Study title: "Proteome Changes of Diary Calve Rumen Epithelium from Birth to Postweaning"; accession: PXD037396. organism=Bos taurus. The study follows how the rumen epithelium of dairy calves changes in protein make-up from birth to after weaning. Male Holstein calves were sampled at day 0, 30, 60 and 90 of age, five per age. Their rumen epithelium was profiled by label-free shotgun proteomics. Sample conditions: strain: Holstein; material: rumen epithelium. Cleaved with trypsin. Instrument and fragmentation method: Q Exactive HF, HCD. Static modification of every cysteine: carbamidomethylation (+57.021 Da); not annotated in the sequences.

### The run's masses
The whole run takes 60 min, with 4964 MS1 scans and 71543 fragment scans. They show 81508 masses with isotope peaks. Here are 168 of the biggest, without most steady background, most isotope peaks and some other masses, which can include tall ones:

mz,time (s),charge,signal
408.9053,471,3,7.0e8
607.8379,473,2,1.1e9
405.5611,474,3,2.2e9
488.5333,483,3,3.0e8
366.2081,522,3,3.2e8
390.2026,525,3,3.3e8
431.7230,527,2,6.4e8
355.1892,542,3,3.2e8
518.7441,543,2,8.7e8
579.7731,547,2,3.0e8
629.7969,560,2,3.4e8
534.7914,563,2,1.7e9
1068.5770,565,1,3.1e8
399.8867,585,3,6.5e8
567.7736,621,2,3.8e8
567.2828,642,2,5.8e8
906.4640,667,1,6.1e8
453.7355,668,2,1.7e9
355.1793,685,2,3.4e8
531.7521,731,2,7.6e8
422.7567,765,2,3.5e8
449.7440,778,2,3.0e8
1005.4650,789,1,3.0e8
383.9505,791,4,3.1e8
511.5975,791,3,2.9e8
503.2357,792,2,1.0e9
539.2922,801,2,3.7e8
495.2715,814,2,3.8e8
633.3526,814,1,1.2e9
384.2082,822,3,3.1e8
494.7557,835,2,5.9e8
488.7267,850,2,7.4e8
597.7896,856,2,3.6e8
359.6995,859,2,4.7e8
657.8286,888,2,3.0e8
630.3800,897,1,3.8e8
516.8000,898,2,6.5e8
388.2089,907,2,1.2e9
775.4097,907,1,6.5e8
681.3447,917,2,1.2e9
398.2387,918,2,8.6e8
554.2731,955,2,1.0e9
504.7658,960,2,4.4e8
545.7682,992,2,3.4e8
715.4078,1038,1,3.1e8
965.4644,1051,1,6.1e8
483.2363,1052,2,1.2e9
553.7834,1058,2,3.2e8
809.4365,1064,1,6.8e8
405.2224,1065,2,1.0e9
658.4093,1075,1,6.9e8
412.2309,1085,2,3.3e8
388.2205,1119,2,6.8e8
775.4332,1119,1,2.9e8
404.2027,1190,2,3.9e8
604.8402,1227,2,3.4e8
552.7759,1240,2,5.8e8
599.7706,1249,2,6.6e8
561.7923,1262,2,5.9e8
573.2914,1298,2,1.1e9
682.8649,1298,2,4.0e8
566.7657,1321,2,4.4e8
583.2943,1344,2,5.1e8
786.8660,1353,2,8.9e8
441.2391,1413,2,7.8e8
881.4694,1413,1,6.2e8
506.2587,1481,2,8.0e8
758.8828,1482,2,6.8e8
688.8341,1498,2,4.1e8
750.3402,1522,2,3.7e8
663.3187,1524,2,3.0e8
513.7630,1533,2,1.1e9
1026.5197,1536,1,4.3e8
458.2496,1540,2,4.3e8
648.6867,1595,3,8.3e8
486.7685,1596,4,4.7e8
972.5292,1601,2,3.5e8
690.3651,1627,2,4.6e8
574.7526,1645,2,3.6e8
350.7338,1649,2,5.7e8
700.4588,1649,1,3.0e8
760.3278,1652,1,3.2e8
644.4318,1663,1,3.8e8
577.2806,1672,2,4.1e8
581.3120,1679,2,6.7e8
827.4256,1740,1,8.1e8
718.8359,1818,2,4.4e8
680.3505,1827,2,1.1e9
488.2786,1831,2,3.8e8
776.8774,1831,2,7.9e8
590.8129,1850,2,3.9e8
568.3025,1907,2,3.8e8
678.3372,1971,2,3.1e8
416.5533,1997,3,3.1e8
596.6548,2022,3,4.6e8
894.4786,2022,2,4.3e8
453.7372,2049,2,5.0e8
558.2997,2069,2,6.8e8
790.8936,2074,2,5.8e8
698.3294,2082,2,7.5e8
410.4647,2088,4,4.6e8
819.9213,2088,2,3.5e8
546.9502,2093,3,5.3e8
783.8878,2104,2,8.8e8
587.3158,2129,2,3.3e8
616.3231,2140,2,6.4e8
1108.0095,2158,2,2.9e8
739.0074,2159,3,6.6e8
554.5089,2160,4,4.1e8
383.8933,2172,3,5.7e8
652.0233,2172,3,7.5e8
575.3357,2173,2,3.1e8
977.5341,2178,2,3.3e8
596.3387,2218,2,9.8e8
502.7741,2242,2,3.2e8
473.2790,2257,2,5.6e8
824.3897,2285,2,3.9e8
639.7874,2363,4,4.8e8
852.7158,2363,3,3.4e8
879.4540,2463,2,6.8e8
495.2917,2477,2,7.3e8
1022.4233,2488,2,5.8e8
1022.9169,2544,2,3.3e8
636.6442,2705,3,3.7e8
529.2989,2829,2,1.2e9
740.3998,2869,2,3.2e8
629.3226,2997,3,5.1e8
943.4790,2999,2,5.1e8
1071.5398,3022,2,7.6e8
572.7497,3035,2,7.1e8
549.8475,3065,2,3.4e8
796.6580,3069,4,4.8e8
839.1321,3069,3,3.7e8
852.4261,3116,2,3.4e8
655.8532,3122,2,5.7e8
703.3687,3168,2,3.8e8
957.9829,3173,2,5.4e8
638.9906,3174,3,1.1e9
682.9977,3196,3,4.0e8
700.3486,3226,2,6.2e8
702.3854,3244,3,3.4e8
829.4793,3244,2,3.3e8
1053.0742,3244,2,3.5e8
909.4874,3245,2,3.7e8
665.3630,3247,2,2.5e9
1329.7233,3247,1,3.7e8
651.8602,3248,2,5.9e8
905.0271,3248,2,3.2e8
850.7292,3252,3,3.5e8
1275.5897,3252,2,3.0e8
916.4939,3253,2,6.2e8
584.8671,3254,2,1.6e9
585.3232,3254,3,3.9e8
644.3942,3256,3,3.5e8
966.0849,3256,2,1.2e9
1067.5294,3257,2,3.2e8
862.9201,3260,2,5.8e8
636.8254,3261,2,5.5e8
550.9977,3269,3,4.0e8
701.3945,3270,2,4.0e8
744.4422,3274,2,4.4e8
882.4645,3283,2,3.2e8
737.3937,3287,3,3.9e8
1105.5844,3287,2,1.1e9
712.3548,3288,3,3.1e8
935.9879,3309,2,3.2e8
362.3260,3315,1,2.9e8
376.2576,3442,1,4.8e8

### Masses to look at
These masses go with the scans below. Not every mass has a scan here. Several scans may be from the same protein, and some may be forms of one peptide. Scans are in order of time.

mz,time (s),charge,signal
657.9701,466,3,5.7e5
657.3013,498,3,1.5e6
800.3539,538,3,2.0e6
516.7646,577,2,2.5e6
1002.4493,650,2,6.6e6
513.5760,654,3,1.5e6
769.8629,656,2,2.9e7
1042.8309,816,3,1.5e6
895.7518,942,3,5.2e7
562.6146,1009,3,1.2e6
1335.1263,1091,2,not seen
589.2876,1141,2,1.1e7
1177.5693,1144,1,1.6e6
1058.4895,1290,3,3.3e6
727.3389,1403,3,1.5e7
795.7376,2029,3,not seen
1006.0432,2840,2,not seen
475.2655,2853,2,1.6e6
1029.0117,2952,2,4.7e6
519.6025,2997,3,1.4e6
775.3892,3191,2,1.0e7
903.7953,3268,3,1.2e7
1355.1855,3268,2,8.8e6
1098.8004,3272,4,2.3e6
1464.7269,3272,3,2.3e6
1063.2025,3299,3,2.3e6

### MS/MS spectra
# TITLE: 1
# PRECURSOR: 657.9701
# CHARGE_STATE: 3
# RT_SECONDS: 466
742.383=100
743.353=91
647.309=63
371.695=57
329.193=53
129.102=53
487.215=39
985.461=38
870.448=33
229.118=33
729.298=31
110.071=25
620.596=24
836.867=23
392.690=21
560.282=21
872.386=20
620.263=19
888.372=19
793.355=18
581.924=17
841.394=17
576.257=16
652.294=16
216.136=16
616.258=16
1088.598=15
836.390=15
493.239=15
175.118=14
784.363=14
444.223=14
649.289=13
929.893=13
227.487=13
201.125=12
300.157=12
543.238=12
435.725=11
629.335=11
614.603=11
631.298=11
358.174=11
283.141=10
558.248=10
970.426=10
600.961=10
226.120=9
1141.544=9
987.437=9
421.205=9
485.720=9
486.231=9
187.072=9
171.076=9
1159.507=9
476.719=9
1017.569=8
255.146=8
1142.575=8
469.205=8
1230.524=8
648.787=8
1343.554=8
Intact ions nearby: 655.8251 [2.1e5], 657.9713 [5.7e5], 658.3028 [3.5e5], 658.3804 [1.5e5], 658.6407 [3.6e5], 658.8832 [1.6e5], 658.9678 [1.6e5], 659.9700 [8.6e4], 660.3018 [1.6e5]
Likeliest peptide: GDKGEP[+15.9949]GSSGVDGAP[+15.9949]GKDGPR
Reliability: 70%
Close rivals: another sequence or form 30%
Source protein: Collagen alpha-1(III) chain (COL3A1, P04258), if the peptide is right
Identified fragments: 742.383 [y7]; 743.353 [y16++]; 371.695 [y7++]; 329.193 [y3]; 487.215 [b5]; 985.461 [y10]; 870.448 [y9]; 888.372 [b10]; 652.294 [precursor-NH3+++]; 836.390 [y18++]; 493.239 [y10++]; 175.118 [y1]; 444.223 [y4]; 435.725 [y9++]; 629.335 [y6]; 358.174 [b4]; 283.141 [b3-H2O]; 970.426 [b11-NH3]; 1141.544 [y12]; 987.437 [b11]; 187.072 [internal GE]; 171.076 [b4-NH3++]; 1159.507 [b13]; 255.146 [y2-NH3]; 469.205 [b5-H2O]; 1230.524 [b14]; 1343.554 [b15]

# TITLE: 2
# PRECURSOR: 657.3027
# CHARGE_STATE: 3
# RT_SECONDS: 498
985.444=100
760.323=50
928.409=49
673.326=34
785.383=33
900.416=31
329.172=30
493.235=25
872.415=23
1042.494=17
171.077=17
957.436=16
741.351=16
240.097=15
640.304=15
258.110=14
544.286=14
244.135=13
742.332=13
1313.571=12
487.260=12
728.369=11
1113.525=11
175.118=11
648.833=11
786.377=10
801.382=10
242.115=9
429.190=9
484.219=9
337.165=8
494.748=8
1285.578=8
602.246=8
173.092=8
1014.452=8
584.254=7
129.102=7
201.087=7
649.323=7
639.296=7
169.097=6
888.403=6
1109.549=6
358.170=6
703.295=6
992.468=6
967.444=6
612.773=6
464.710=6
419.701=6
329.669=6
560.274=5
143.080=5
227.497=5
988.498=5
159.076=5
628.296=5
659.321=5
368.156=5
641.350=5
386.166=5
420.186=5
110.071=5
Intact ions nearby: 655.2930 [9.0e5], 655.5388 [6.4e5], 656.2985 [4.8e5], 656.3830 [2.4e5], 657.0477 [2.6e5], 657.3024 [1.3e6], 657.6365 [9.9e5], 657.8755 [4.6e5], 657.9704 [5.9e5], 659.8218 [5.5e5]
Likeliest peptide: SGDRGETGPAGP[+15.9949]SGAP[+15.9949]GPAGSR
Reliability: 75%
Close rivals: another sequence or form 25%
Source protein: Collagen alpha-1(III) chain (COL3A1, P04258), if the peptide is right
Identified fragments: 985.444 [b11]; 760.323 [b8]; 928.409 [b10]; 785.383 [y9]; 900.416 [a10]; 329.172 [y7++]; 493.235 [y11++]; 872.415 [y10]; 1042.494 [y12]; 171.077 [internal GP[+15.9949]]; 957.436 [a11]; 240.097 [internal GP[+15.9949]S-H2O]; 640.304 [y7-NH3]; 258.110 [internal GP[+15.9949]S]; 544.286 [y6]; 244.135 [y5++]; 742.332 [b17++]; 1313.571 [b15]; 487.260 [y5]; 728.369 [y8]; 1113.525 [y13]; 175.118 [y1]; 242.115 [internal AGP[+15.9949]]; 429.190 [b9++]; 484.219 [b11-H2O++]; 1285.578 [a15]; 602.246 [b6]; 173.092 [internal P[+15.9949]S-CO]; 584.254 [b13-H2O++]; 201.087 [internal P[+15.9949]S]; 169.097 [internal PA]; 703.295 [b7]; 967.444 [y11-H2O]; 612.773 [b14-H2O++]; 464.710 [b10++]; 143.080 [internal GP[+15.9949]-CO]; 159.076 [internal TG]; 628.296 [y21+++]; 420.186 [b9-H2O++]

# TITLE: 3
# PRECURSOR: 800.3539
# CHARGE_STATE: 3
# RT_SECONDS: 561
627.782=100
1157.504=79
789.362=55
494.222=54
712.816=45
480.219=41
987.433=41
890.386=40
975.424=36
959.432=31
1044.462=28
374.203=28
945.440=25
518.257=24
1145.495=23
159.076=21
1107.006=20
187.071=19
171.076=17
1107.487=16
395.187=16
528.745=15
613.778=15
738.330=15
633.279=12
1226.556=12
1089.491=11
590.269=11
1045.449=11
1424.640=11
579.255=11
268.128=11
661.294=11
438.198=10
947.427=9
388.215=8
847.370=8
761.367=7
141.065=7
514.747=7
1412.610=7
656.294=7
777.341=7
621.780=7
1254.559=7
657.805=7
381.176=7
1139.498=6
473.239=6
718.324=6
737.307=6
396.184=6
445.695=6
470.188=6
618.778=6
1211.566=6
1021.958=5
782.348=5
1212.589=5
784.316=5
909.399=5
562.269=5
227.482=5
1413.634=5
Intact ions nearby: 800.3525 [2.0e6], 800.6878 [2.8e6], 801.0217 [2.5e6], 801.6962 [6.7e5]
Likeliest peptide: GEP[+15.9949]GPQGHAGAP[+15.9949]GPP[+15.9949]GPP[+15.9949]GSDGSP[+15.9949]GGK
Reliability: 70%
Close rivals: another sequence or form 30%
Source protein: Collagen alpha-1(III) chain (COL3A1, P04258), if the peptide is right
Identified fragments: 627.782 [y14++]; 1157.504 [y13]; 494.222 [y11++]; 712.816 [y16++]; 987.433 [y11]; 890.386 [y10]; 975.424 [b11]; 1044.462 [y12]; 374.203 [y4]; 518.257 [y6]; 1145.495 [b13]; 159.076 [a2]; 1107.006 [y25++]; 187.071 [b2]; 171.076 [internal P[+15.9949]G]; 738.330 [y25+++]; 633.279 [y7]; 590.269 [internal P[+15.9949]GPQGH]; 1424.640 [y16]; 579.255 [y13++]; 268.128 [internal P[+15.9949]GP]; 438.198 [internal P[+15.9949]GPP[+15.9949]G]; 947.427 [a11]; 847.370 [b9]; 1412.610 [b16]; 656.294 [y15++]; 777.341 [y9]; 621.780 [b14++]; 1254.559 [y14]; 381.176 [internal P[+15.9949]GPP[+15.9949]]; 1139.498 [y13-H2O]; 396.184 [internal P[+15.9949]GPQ]; 445.695 [y10++]; 470.188 [internal PP[+15.9949]GSD]; 618.778 [y14-H2O++]; 1021.958 [y23++]; 909.399 [y21++]

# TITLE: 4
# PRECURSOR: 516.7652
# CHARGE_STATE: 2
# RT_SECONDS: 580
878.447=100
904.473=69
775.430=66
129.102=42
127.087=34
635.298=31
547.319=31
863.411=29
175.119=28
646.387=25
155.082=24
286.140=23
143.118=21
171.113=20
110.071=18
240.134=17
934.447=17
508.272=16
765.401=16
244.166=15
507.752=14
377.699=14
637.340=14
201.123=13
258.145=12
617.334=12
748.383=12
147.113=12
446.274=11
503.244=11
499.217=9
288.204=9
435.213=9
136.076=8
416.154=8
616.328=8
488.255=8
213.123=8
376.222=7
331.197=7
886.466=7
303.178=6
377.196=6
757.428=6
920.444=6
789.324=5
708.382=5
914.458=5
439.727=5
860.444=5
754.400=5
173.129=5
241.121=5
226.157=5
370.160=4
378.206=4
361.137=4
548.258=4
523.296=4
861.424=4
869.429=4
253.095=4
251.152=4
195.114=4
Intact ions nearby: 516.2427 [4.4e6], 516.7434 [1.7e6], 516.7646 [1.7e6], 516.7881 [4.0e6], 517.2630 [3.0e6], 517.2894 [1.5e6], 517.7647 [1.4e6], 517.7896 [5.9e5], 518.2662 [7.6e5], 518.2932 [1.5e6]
Likeliest peptide: GPP[+15.9949]GAGGPPGPR
Reliability: 90%
Close rivals: -
Source protein: Collagen alpha-1(III) chain (COL3A1, P04258)
Identified fragments: 878.447 [y10]; 127.087 [a2]; 175.119 [y1]; 155.082 [b2]; 240.134 [a3]; 765.401 [y9]; 637.340 [y7]; 488.255 [y11++]; 708.382 [y8]; 439.727 [y10++]; 523.296 [y5]; 861.424 [y10-NH3]

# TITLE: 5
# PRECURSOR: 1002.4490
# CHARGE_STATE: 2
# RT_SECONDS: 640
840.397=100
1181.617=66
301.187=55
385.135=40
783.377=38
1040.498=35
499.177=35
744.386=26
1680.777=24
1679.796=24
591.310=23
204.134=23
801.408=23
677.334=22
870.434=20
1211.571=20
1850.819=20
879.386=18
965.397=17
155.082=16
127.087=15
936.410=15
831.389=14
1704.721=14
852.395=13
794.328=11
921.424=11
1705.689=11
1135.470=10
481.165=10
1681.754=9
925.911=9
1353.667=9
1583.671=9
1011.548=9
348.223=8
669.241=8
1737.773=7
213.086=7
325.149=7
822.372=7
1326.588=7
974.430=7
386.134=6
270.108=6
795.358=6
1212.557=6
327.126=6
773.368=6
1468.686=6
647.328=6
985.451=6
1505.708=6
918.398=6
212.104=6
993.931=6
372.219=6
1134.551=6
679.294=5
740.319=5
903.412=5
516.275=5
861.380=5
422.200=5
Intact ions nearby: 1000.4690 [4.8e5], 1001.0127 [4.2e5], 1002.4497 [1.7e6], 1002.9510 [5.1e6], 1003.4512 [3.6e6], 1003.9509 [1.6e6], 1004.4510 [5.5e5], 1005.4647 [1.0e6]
Likeliest peptide: GPP[+15.9949]GPP[+15.9949]GSNGNP[+15.9949]GPP[+15.9949]GSSGAPGK
Reliability: 70%
Close rivals: another sequence or form 30%
Source protein: Collagen alpha-1(III) chain (COL3A1, P04258), if the peptide is right
Identified fragments: 840.397 [y19++]; 301.187 [y3]; 1040.498 [y12]; 204.134 [y2]; 870.434 [y10]; 1211.571 [y14]; 155.082 [b2]; 127.087 [a2]; 831.389 [y19-H2O++]; 325.149 [b4]; 1326.588 [b15-H2O]; 773.368 [y9]; 993.931 [precursor-NH3++]; 372.219 [y4]; 679.294 [b8]; 516.275 [y6]; 422.200 [b5]

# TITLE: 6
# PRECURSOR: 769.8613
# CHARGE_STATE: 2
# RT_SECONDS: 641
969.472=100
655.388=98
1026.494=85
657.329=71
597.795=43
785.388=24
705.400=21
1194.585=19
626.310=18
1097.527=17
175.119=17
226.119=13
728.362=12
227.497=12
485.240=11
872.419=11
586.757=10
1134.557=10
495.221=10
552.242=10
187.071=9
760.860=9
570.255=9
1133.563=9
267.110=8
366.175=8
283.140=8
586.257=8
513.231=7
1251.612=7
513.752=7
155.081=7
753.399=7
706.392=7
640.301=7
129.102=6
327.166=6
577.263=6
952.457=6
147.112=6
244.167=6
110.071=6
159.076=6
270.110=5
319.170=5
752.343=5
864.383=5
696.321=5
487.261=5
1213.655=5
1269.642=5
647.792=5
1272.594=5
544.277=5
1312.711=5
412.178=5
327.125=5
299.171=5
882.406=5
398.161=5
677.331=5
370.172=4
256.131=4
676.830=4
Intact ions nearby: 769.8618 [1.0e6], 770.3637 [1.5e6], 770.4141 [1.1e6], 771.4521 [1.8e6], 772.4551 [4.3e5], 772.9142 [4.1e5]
Likeliest peptide: GETGPAGPSGAP[+15.9949]GPAGSR
Reliability: 90%
Close rivals: -
Source protein: Collagen alpha-1(III) chain (COL3A1, P04258)
Identified fragments: 969.472 [y11]; 1026.494 [y12]; 657.329 [y7]; 597.795 [y14++]; 785.388 [y9]; 1194.585 [y14]; 626.310 [y15++]; 1097.527 [y13]; 175.119 [y1]; 226.119 [internal GPA]; 728.362 [y8]; 485.240 [y11++]; 872.419 [y10]; 495.221 [b6-H2O]; 552.242 [b7-H2O]; 187.071 [b2]; 760.860 [precursor-H2O++]; 570.255 [b7]; 283.140 [internal GPAG]; 513.231 [b6]; 1251.612 [y15]; 513.752 [y12++]; 155.081 [internal GP]; 640.301 [y7-NH3]; 327.166 [internal TGPA]; 952.457 [y11-NH3]; 159.076 [a2]; 270.110 [b3-H2O]; 319.170 [y3]; 864.383 [b11-H2O]; 487.261 [y5]; 544.277 [y6]; 327.125 [b4-H2O]; 677.331 [y16++ M+1]; 256.131 [internal TGP]; 676.830 [y16++]

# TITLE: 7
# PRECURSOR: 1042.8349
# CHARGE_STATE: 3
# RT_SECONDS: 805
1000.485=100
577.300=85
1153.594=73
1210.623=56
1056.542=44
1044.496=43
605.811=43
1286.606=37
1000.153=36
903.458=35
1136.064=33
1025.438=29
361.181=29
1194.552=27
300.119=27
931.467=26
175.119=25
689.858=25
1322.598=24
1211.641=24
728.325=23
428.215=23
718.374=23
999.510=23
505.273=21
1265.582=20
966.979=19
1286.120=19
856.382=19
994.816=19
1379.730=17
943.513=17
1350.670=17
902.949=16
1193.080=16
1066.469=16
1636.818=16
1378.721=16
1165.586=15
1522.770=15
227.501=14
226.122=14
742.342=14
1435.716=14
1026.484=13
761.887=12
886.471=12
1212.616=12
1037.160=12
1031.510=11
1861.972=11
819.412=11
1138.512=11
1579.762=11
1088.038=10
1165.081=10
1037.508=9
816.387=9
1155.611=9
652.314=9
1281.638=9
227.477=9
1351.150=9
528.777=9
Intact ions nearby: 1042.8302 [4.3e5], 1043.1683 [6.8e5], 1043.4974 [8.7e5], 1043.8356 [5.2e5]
Likeliest peptide: GAP[+15.9949]GEKGEGGPP[+15.9949]GAAGPAGGSGPAGPP[+15.9949]GP[+15.9949]QGVKGER
Reliability: 70%
Close rivals: another sequence or form 30%
Source protein: Collagen alpha-1(III) chain (COL3A1, P04258), if the peptide is right
Identified fragments: 1000.485 [y34+++ M+1]; 577.300 [y11++]; 1153.594 [y11]; 1210.623 [y12]; 1056.542 [y10]; 605.811 [y12++]; 1000.153 [y34+++]; 903.458 [y20++ M+1]; 1136.064 [y26++]; 361.181 [y3]; 1194.552 [b14]; 300.119 [internal P[+15.9949]GE]; 931.467 [y21++]; 175.119 [y1]; 689.858 [y14++]; 1322.598 [b16]; 428.215 [internal P[+15.9949]GEK]; 718.374 [y15++]; 1265.582 [b15]; 966.979 [y22++]; 1286.120 [y30++]; 856.382 [b10]; 1379.730 [y14 M+1]; 943.513 [y9]; 902.949 [y20++]; 1193.080 [y28++]; 1066.469 [b12]; 1636.818 [y18]; 1378.721 [y14]; 1522.770 [y16]; 742.342 [b8]; 1435.716 [y15]; 761.887 [y16++]; 886.471 [y8]; 1037.160 [precursor-NH3+++]; 1579.762 [y17]; 1281.638 [y13]; 528.777 [y10++]

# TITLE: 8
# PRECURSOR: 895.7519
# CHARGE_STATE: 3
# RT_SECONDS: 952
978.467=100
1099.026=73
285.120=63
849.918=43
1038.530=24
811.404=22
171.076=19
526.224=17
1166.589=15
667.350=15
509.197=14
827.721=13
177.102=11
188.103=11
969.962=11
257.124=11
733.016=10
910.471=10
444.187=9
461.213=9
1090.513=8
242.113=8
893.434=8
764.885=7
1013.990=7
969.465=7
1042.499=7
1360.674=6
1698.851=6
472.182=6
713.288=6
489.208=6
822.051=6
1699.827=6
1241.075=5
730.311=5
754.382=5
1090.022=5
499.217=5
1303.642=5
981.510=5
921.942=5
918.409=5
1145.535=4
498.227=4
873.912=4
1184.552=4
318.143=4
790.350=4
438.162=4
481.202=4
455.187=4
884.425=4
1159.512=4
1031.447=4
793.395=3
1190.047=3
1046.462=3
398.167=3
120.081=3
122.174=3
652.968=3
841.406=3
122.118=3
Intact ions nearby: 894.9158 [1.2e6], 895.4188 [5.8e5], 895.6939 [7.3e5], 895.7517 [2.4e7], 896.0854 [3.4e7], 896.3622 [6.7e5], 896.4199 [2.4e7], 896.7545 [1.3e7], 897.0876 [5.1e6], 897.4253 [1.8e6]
Likeliest peptide: GFP[+15.9949]GNP[+15.9949]GAP[+15.9949]GSP[+15.9949]GPAGHQGAVGSP[+15.9949]GPAGPR
Reliability: 65%
Close rivals: another sequence or form 35%
Source protein: Collagen alpha-1(III) chain (COL3A1, P04258), if the peptide is right
Identified fragments: 978.467 [y22++]; 1099.026 [y25++]; 285.120 [internal P[+15.9949]GN]; 849.918 [y19++]; 1038.530 [y12]; 811.404 [y9]; 171.076 [internal P[+15.9949]G]; 526.224 [internal P[+15.9949]GNP[+15.9949]GA]; 1166.589 [y13]; 667.350 [y7]; 827.721 [y28+++]; 177.102 [a2]; 969.962 [y22-NH3++]; 257.124 [internal QGA]; 910.471 [y10]; 461.213 [a5]; 1090.513 [y25-NH3++]; 242.113 [internal P[+15.9949]GA]; 893.434 [y20++]; 764.885 [y17++]; 1013.990 [y23++]; 969.465 [y22-H2O++]; 1042.499 [y24++]; 1360.674 [y15]; 472.182 [b5-NH3]; 713.288 [b8-NH3]; 489.208 [b5]; 1241.075 [y28++]; 730.311 [b8]; 754.382 [y8]; 1090.022 [y25-H2O++]; 499.217 [internal P[+15.9949]GAP[+15.9949]GS]; 1303.642 [y14]; 981.510 [y11]; 921.942 [y21++]; 1184.552 [y27++]; 318.143 [b3]; 455.187 [internal P[+15.9949]GNP[+15.9949]G]; 884.425 [y20-H2O++]; 793.395 [y18++]; 398.167 [internal P[+15.9949]GNP[+15.9949]]; 120.081 [immonium F]; 841.406 [y19-NH3++]

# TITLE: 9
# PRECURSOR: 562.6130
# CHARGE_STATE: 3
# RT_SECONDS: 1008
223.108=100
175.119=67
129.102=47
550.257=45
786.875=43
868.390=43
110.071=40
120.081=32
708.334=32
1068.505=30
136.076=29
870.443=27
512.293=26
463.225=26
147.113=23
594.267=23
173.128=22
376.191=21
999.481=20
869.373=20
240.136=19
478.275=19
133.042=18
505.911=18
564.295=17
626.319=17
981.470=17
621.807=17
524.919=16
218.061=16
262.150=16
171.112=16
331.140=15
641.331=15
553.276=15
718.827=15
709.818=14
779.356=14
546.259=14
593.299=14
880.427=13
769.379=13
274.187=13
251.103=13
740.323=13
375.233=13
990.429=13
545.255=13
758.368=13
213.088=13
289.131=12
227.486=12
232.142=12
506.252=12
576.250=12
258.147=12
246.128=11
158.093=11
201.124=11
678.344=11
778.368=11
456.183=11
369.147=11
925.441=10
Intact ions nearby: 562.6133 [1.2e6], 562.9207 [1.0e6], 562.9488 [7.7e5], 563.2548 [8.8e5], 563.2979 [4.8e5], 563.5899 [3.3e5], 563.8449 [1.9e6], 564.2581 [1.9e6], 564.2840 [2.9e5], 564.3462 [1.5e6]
Likeliest peptide: LGCLDKETQEHLSR
Reliability: 99%
Close rivals: -
Source protein: Epiplakin 1 (EPPK1, A0A3Q1LMV9)
Identified fragments: 175.119 [y1]; 786.875 [y13++]; 110.071 [immonium H]; 870.443 [y7]; 512.293 [y4]; 376.191 [y6-H2O++]; 999.481 [y8]; 133.042 [immonium C(cam)]; 505.911 [y12+++]; 564.295 [y9++]; 981.470 [y8-H2O]; 621.807 [y10++]; 524.919 [y13+++]; 262.150 [y2]; 171.112 [b2]; 331.140 [b3]; 641.331 [y5]; 375.233 [y3]; 758.368 [y12++]; 158.093 [y1-NH3]; 678.344 [y11++]; 778.368 [y13-NH3++]

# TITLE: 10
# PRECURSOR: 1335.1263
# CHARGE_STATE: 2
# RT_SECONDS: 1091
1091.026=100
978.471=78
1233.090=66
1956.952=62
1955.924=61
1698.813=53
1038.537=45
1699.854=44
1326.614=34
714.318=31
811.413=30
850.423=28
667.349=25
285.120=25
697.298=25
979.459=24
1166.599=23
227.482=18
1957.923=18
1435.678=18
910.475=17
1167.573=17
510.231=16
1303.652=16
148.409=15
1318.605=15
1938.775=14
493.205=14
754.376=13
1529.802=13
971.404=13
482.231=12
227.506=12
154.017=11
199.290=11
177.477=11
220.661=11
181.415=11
Likeliest peptide: GFP[+15.9949]GNPGAP[+15.9949]GSP[+15.9949]GPAGHQGAVGSP[+15.9949]GPAGPR
Reliability: 30%
Close rivals: another sequence or form 70%
Source protein: Collagen alpha-1(III) chain (COL3A1, P04258), if the peptide is right
Identified fragments: 1091.026 [y25++]; 978.471 [y22++]; 1233.090 [y28++]; 1955.924 [y22]; 1698.813 [y19]; 1038.537 [y12]; 1326.614 [precursor-NH3++]; 714.318 [b8]; 811.413 [y9]; 667.349 [y7]; 285.120 [internal P[+15.9949]GN]; 697.298 [b8-NH3]; 1166.599 [y13]; 910.475 [y10]; 1167.573 [y27-H2O++]; 510.231 [internal P[+15.9949]GNPGA]; 1303.652 [y14]; 754.376 [y8]; 971.404 [b11]

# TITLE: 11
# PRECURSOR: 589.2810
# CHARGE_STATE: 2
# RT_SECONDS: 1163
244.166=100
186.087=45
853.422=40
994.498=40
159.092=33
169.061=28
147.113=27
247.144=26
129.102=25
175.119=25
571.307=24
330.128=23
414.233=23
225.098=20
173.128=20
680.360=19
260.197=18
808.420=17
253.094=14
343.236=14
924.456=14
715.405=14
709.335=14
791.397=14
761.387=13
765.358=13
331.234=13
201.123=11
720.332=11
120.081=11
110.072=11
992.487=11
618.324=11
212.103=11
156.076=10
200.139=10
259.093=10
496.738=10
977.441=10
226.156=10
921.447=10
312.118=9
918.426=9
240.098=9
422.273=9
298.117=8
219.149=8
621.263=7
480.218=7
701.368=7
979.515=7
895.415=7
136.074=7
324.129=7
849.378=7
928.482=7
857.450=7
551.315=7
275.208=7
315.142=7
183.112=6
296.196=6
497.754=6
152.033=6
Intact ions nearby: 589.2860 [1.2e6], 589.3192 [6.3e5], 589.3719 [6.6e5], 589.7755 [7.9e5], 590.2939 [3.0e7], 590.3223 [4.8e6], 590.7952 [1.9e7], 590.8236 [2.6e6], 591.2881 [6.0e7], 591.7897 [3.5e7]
Likeliest peptide: TVQEVAEMDR
Reliability: 90%
Close rivals: -
Source protein: Epiplakin 1 (EPPK1, A0A3Q1LMV9)
Identified fragments: 175.119 [y1]; 173.128 [a2]; 201.123 [b2]; 720.332 [y6]; 977.441 [y8]; 621.263 [y5]; 480.218 [y8-H2O++]; 849.378 [y7]; 183.112 [b2-H2O]

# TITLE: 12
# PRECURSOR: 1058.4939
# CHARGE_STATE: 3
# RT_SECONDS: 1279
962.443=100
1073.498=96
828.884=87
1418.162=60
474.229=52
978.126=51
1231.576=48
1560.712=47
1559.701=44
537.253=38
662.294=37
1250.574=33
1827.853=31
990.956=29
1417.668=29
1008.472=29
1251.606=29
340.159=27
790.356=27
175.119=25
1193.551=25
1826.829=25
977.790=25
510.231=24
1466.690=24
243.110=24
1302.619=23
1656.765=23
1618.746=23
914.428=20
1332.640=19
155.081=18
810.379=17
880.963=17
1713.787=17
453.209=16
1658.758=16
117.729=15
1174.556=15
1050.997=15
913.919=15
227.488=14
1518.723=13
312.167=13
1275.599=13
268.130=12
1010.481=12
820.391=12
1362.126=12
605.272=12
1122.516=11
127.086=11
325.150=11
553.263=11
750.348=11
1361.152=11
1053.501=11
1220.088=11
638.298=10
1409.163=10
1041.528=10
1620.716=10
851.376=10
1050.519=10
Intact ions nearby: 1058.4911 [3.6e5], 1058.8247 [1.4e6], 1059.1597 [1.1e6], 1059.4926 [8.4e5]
Likeliest peptide: GGAGPP[+15.9949]GP[+15.9949]EGGKGAAGPP[+15.9949]GPP[+15.9949]GSAGTP[+15.9949]GLQGMP[+15.9949]GER
Reliability: 70%
Close rivals: another sequence or form 30%
Source protein: Collagen alpha-1(III) chain (COL3A1, P04258), if the peptide is right
Identified fragments: 962.443 [y20++]; 1073.498 [y10]; 828.884 [y17++]; 1418.162 [y31++ M+1]; 474.229 [y4]; 1231.576 [y12]; 1560.712 [y16 M+1]; 1559.701 [y16]; 537.253 [y10++]; 662.294 [y6]; 1250.574 [b16]; 990.956 [y21++]; 1417.668 [y31++]; 340.159 [b5]; 790.356 [y7]; 175.119 [y1]; 1193.551 [b15]; 1826.829 [y19]; 510.231 [b7]; 243.110 [b4]; 1302.619 [y13]; 1656.765 [y17]; 914.428 [y19++ M+1]; 1332.640 [y29++]; 155.081 [internal GP]; 1713.787 [y18]; 453.209 [b6]; 1174.556 [y11]; 1050.997 [b26++]; 913.919 [y19++]; 312.167 [a5]; 268.130 [internal GPP[+15.9949]]; 605.272 [y5]; 1122.516 [b14]; 127.086 [internal GP-CO]; 325.150 [internal GPP[+15.9949]G]; 750.348 [b19-H2O++]; 1361.152 [y30++]; 1409.163 [y31-NH3++]

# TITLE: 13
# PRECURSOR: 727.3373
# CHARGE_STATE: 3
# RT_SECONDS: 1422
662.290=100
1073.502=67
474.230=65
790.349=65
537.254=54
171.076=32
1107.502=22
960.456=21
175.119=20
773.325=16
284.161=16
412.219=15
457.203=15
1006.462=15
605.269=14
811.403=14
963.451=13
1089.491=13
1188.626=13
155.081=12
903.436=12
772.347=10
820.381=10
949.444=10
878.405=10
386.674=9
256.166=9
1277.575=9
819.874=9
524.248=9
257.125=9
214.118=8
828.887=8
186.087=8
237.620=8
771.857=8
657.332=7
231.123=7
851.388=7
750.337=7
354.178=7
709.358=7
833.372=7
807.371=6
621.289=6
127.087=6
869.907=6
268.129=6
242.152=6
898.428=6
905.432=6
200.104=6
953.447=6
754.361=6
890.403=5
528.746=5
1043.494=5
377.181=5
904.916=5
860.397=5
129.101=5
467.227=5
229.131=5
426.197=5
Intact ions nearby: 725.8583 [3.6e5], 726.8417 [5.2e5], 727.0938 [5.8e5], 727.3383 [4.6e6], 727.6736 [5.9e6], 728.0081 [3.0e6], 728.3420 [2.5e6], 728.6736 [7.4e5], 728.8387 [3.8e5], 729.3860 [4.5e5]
Likeliest peptide: GAAGPP[+15.9949]GPP[+15.9949]GSAGTP[+15.9949]GLQGMP[+15.9949]GER
Reliability: 70%
Close rivals: another sequence or form 30%
Source protein: Collagen alpha-1(III) chain (COL3A1, P04258), if the peptide is right
Identified fragments: 662.290 [y6]; 1073.502 [y10]; 474.230 [y4]; 790.349 [y7]; 537.254 [y10++]; 171.076 [internal P[+15.9949]G]; 1107.502 [b14]; 960.456 [y9]; 175.119 [y1]; 773.325 [y7-NH3]; 284.161 [internal P[+15.9949]GL]; 412.219 [internal P[+15.9949]GLQ]; 457.203 [y4-NH3]; 1006.462 [b13]; 605.269 [y5]; 1089.491 [b14-H2O]; 155.081 [internal GP]; 903.436 [y8]; 772.347 [y7-H2O]; 820.381 [y17-NH3++]; 949.444 [b12]; 878.405 [b11]; 386.674 [y7-H2O++]; 1277.575 [b16]; 819.874 [y17-H2O++]; 524.248 [b7]; 257.125 [b4]; 828.887 [y17++]; 186.087 [internal QG]; 237.620 [y4++]; 771.857 [y16-NH3++]; 354.178 [b5]; 621.289 [b8]; 127.087 [internal GP-CO]; 268.129 [internal GPP[+15.9949]]; 242.152 [internal LQ]; 200.104 [b3]; 953.447 [y20-H2O++]; 528.746 [y10-NH3++]; 904.916 [y19-H2O++]; 860.397 [b11-H2O]; 467.227 [b6]; 229.131 [a4]; 426.197 [internal PP[+15.9949]GSA]

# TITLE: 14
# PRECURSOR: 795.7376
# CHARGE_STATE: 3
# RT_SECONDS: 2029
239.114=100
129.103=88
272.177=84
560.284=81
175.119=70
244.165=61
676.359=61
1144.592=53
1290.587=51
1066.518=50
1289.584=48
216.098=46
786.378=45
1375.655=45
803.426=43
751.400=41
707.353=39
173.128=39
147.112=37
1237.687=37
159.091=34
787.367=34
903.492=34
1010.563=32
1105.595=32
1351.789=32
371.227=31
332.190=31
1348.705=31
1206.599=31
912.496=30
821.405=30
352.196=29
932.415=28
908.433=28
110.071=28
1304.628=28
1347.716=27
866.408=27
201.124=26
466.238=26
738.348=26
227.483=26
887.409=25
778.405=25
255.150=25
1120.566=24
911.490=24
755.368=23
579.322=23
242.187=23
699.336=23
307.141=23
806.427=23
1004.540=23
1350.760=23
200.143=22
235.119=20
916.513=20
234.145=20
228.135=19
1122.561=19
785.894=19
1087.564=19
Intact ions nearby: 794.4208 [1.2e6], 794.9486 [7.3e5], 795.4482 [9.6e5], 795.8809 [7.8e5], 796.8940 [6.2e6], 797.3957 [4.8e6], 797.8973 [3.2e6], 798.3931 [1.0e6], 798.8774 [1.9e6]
Likeliest peptide: SIPHTISSDQLSSENLSSAVGQK
Reliability: 90%
Close rivals: -
Source protein: von Willebrand factor A domain-containing protein 8 (VWA8, F1MIM5)
Identified fragments: 129.103 [y1-H2O]; 560.284 [y11++]; 676.359 [y7]; 1066.518 [b10]; 173.128 [a2]; 147.112 [y1]; 903.492 [y9]; 332.190 [y3]; 1206.599 [y12]; 110.071 [immonium H]; 201.124 [b2]

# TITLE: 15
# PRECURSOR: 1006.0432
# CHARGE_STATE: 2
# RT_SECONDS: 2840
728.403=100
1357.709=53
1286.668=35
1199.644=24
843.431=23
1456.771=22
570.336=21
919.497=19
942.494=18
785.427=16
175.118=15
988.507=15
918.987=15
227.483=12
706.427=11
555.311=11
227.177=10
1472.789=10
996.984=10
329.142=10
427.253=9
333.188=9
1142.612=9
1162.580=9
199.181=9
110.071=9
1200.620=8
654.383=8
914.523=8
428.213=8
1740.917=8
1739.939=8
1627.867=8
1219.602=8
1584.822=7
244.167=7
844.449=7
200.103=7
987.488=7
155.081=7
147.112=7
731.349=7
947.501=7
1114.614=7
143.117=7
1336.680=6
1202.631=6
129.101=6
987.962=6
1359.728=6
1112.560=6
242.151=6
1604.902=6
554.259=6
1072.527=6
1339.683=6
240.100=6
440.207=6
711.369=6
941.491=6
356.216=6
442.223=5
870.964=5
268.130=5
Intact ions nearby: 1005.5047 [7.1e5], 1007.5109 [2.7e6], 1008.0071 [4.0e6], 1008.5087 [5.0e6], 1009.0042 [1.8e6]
Likeliest peptide: LLEAQVASGSLVDPLTNQR
Reliability: 99%
Close rivals: -
Source protein: Epiplakin 1 (EPPK1, A0A3Q1LMV9)
Identified fragments: 728.403 [y6]; 1357.709 [y13]; 1286.668 [y12]; 1199.644 [y11]; 843.431 [y7]; 1456.771 [y14]; 942.494 [y8]; 175.118 [y1]; 555.311 [b5]; 227.177 [b2]; 329.142 [internal EAQ]; 427.253 [b4]; 1142.612 [y10]; 199.181 [a2]; 654.383 [b6]; 428.213 [internal EAQV]; 1584.822 [y15]; 200.103 [internal AQ]; 1339.683 [y13-H2O]; 711.369 [y6-NH3]; 356.216 [b3]

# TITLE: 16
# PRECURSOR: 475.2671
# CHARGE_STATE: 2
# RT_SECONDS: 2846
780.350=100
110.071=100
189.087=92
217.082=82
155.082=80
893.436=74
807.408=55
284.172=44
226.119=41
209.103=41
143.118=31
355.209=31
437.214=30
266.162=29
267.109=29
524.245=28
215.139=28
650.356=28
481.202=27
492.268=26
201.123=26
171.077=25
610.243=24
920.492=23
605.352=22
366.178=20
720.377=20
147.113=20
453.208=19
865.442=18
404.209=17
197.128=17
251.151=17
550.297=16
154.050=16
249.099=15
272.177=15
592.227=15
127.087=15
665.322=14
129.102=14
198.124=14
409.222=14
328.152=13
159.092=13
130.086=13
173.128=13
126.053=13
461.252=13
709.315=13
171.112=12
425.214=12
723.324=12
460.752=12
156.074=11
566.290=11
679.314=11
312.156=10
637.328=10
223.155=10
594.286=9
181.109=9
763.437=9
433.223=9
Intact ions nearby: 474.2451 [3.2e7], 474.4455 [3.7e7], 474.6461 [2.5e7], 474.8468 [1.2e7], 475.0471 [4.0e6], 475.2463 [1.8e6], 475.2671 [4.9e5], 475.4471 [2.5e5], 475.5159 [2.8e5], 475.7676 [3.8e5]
Likeliest peptide: WLLQSFR
Reliability: 65%
Close rivals: SRTLAHHK 10%; another sequence or form 25%
Different peptides fit this precursor.
Source protein: Epiplakin 1 (EPPK1, A0A3Q1LMV9), if the peptide is right
Identified fragments (first sequence): 650.356 [y5]; 272.177 [a2]; 409.222 [y3]; 159.092 [immonium W]; 763.437 [y6]

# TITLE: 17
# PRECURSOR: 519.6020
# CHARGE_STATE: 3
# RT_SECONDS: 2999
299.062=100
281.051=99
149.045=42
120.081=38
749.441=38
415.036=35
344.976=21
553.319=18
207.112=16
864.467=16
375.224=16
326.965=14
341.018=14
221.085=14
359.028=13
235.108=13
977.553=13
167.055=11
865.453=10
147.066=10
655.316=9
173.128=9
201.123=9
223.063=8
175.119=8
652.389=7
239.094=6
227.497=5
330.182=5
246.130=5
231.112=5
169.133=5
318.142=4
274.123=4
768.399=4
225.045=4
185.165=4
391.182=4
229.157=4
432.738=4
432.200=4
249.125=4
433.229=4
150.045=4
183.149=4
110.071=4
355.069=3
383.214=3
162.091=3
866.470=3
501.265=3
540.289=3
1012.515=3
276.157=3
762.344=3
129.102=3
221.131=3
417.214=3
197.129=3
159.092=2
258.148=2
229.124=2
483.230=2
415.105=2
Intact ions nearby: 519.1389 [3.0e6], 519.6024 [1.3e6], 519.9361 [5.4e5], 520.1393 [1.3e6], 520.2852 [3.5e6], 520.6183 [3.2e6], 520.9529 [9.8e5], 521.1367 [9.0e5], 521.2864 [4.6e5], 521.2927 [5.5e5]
Likeliest peptide: TGLCLFPLDEVHR
Reliability: 90%
Close rivals: -
Source protein: Plexin-B2 (PLXNB2, G3X755)
Identified fragments: 120.081 [immonium F]; 865.453 [y7]; 655.316 [y5]; 175.119 [y1]; 768.399 [y6]; 433.229 [y7++]; 110.071 [immonium H]; 540.289 [y4]; 1012.515 [y8]

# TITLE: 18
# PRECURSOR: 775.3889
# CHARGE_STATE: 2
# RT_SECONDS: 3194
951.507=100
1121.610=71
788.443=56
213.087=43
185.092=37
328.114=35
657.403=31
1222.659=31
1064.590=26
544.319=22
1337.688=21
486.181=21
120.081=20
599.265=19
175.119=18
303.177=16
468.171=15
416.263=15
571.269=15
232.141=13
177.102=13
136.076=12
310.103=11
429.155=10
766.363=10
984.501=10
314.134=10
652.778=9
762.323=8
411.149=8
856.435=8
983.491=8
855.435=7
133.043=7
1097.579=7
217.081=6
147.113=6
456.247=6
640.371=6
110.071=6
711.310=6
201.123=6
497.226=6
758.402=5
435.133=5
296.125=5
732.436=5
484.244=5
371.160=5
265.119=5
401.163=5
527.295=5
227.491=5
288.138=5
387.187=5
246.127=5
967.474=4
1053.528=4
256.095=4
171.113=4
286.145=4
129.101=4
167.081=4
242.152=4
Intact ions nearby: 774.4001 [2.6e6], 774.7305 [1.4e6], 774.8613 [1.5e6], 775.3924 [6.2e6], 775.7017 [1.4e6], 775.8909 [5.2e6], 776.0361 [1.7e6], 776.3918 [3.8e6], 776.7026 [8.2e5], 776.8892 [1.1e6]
Likeliest peptide: DPDTGLYMLQLAGR
Reliability: 99%
Close rivals: -
Source protein: Epiplakin 1 (EPPK1, A0A3Q1LMV9)
Identified fragments: 951.507 [y8]; 1121.610 [y10]; 788.443 [y7]; 213.087 [b2]; 185.092 [a2]; 328.114 [b3]; 657.403 [y6]; 1222.659 [y11]; 1064.590 [y9]; 544.319 [y5]; 1337.688 [y12]; 486.181 [b5]; 599.265 [b6]; 175.119 [y1]; 303.177 [y3]; 468.171 [b5-H2O]; 416.263 [y4]; 571.269 [a6]; 232.141 [y2]; 136.076 [immonium Y]; 310.103 [b3-H2O]; 314.134 [internal PDT]; 762.323 [b7]; 411.149 [b4-H2O]; 217.081 [internal DT]; 640.371 [y6-NH3]; 296.125 [internal PDT-H2O]; 527.295 [y5-NH3]; 387.187 [internal DTGL]; 171.113 [internal GL]; 242.152 [internal LQ]

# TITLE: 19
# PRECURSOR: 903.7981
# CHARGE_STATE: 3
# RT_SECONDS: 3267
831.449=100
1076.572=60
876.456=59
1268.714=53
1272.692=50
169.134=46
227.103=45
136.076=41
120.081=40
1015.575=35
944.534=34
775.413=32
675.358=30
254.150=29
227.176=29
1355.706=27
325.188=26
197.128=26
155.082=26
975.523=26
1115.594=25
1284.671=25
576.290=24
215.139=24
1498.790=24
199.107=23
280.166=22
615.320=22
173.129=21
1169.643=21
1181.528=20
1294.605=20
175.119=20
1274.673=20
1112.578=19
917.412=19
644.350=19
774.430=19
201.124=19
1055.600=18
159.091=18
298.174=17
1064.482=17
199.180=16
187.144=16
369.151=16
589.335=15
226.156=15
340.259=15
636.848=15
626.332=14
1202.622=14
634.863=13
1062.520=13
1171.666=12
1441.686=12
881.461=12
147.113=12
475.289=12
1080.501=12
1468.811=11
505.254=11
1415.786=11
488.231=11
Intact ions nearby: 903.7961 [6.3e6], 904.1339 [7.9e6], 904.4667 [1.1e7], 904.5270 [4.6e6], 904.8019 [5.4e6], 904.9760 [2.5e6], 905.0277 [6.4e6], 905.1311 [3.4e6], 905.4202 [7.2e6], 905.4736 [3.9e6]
Likeliest peptide: TLYPGQGNNSYVFPGVALGVVACGLR
Reliability: 90%
Close rivals: -
Source protein: Malic enzyme (ME1, A0A3Q1MWC7)
Identified fragments: 831.449 [y8]; 1268.714 [y13]; 136.076 [immonium Y]; 120.081 [immonium F]; 1015.575 [y10]; 944.534 [y9]; 675.358 [y6]; 254.150 [internal PGV]; 325.188 [internal PGVA]; 197.128 [b2-H2O]; 576.290 [y5]; 215.139 [b2]; 1294.605 [b12]; 175.119 [y1]; 774.430 [y7]; 187.144 [a2]; 634.863 [y13++]; 1171.666 [y12]; 1441.686 [b13]; 505.254 [y4]; 1415.786 [y14]; 488.231 [y4-NH3]

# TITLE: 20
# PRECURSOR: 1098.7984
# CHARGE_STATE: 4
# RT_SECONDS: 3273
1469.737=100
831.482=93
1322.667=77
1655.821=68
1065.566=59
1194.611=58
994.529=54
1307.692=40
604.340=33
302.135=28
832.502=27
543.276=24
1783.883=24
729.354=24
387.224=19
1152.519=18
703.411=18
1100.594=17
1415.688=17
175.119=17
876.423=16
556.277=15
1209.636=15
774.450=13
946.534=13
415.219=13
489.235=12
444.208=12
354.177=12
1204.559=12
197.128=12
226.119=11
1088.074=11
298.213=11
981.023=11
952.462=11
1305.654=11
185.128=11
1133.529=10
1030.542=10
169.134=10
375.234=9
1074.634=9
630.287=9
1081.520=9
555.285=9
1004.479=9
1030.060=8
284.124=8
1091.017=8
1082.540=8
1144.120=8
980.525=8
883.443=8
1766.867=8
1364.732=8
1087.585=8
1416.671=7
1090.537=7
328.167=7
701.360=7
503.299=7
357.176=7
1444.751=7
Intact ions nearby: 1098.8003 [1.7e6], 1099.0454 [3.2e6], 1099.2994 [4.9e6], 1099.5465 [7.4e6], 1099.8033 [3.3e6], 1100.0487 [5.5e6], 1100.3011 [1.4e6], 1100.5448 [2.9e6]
Likeliest peptide: LALYTACGGMNPQQCLPVMLDVGTENEELLKDPLYIGLR
Reliability: 90%
Close rivals: -
Source protein: Malic enzyme (ME1, A0A3Q1MWC7)
Identified fragments: 1307.692 [y23++]; 604.340 [y5-NH3]; 1152.519 [b11]; 175.119 [y1]; 1209.636 [y21++]; 946.534 [y8]; 298.213 [b3]; 981.023 [y17++ M+1]; 185.128 [b2]; 1074.634 [y9]; 1030.060 [y18++]; 1144.120 [y20++]; 980.525 [y17++]

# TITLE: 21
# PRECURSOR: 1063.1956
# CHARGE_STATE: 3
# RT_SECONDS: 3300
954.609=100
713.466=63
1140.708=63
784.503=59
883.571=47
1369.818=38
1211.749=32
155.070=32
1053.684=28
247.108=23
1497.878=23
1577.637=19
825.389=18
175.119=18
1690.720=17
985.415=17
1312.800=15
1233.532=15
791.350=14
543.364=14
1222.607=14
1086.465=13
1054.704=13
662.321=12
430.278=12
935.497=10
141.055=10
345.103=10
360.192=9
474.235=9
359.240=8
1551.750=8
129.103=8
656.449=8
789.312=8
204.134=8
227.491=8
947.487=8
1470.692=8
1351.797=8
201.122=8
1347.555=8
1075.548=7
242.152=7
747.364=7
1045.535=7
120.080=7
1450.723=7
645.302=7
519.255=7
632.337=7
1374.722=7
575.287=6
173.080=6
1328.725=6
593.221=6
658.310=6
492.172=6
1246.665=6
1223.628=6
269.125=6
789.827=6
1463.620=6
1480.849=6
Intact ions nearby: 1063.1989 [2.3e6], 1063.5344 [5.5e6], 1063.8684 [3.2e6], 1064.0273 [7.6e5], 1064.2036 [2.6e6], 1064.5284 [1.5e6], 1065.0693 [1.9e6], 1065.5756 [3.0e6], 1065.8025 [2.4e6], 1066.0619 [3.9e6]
Likeliest peptide: KYQNQYCTFNDDIQGTASVAVAGILAALR
Reliability: 99%
Close rivals: -
Source protein: Malic enzyme (ME1, A0A3Q1MWC7)
Identified fragments: 954.609 [y10]; 713.466 [y7]; 1140.708 [y12]; 784.503 [y8]; 883.571 [y9]; 1369.818 [y15]; 1211.749 [y13]; 1053.684 [y11]; 1497.878 [y16]; 1577.637 [b12]; 825.389 [b6]; 175.119 [y1]; 1690.720 [b13]; 985.415 [b7]; 1312.800 [y14]; 1233.532 [b9]; 543.364 [y5]; 1086.465 [b8]; 662.321 [b5]; 430.278 [y4]; 345.103 [internal NDD]; 359.240 [y3]; 656.449 [y6]; 789.312 [b12++]; 1351.797 [y15-H2O]; 120.080 [immonium F]; 645.302 [b5-NH3]; 492.172 [internal FNDD]; 1480.849 [y16-NH3]

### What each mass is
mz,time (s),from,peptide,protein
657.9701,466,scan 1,GDKGEP[+15.9949]GSSGVDGAP[+15.9949]GKDGPR (uncertain),"COL3A1, if the peptide is right"
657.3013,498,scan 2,SGDRGETGPAGP[+15.9949]SGAP[+15.9949]GPAGSR (uncertain),"COL3A1, if the peptide is right"
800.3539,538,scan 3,GEP[+15.9949]GPQGHAGAP[+15.9949]GPP[+15.9949]GPP[+15.9949]GSDGSP[+15.9949]GGK (uncertain),"COL3A1, if the peptide is right"
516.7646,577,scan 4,GPP[+15.9949]GAGGPPGPR,COL3A1
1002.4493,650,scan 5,GPP[+15.9949]GPP[+15.9949]GSNGNP[+15.9949]GPP[+15.9949]GSSGAPGK (uncertain),"COL3A1, if the peptide is right"
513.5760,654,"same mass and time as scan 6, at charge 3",GETGPAGPSGAP[+15.9949]GPAGSR,COL3A1
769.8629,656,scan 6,GETGPAGPSGAP[+15.9949]GPAGSR,COL3A1
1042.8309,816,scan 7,GAP[+15.9949]GEKGEGGPP[+15.9949]GAAGPAGGSGPAGPP[+15.9949]GP[+15.9949]QGVKGER (uncertain),"COL3A1, if the peptide is right"
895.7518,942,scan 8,GFP[+15.9949]GNP[+15.9949]GAP[+15.9949]GSP[+15.9949]GPAGHQGAVGSP[+15.9949]GPAGPR (uncertain),"COL3A1, if the peptide is right"
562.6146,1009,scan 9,LGCLDKETQEHLSR,EPPK1
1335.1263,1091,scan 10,GFP[+15.9949]GNPGAP[+15.9949]GSP[+15.9949]GPAGHQGAVGSP[+15.9949]GPAGPR (only a guess),"COL3A1, if the peptide is right"
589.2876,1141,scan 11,TVQEVAEMDR,EPPK1
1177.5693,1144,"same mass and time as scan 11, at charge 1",TVQEVAEMDR,EPPK1
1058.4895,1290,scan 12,GGAGPP[+15.9949]GP[+15.9949]EGGKGAAGPP[+15.9949]GPP[+15.9949]GSAGTP[+15.9949]GLQGMP[+15.9949]GER (uncertain),"COL3A1, if the peptide is right"
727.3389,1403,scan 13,GAAGPP[+15.9949]GPP[+15.9949]GSAGTP[+15.9949]GLQGMP[+15.9949]GER (uncertain),"COL3A1, if the peptide is right"
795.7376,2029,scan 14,SIPHTISSDQLSSENLSSAVGQK,VWA8
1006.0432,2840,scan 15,LLEAQVASGSLVDPLTNQR,EPPK1
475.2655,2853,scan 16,WLLQSFR (uncertain),"EPPK1, if the peptide is right"
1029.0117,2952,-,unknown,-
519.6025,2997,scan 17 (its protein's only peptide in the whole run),TGLCLFPLDEVHR,PLXNB2 (rests on one peptide)
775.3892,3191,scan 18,DPDTGLYMLQLAGR,EPPK1
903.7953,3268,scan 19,TLYPGQGNNSYVFPGVALGVVACGLR,ME1
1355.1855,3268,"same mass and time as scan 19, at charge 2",TLYPGQGNNSYVFPGVALGVVACGLR,ME1
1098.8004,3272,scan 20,LALYTACGGMNPQQCLPVMLDVGTENEELLKDPLYIGLR,ME1
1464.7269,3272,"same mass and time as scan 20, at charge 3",LALYTACGGMNPQQCLPVMLDVGTENEELLKDPLYIGLR,ME1
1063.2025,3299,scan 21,KYQNQYCTFNDDIQGTASVAVAGILAALR,ME1

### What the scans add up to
- Scans 4 and 6: 2 peptides of Collagen alpha-1(III) chain (COL3A1, P04258). These scans cover residues 528-539 and 909-926 of its 1049 residues. Scans 1, 2, 3, 5, 7, 8, 10, 12 and 13 may belong here too.
- Scans 9, 11, 15 and 18: 4 peptides of Epiplakin 1 (EPPK1, A0A3Q1LMV9). These scans cover residues 420-433, 1278-1296, 1552-1561 and 2405-2418 of its 3449 residues. Scan 16 may belong here too.
- Scans 19, 20 and 21: 3 peptides of Malic enzyme (ME1, A0A3Q1MWC7). These scans cover residues 171-209, 255-283 and 443-468 of its 568 residues.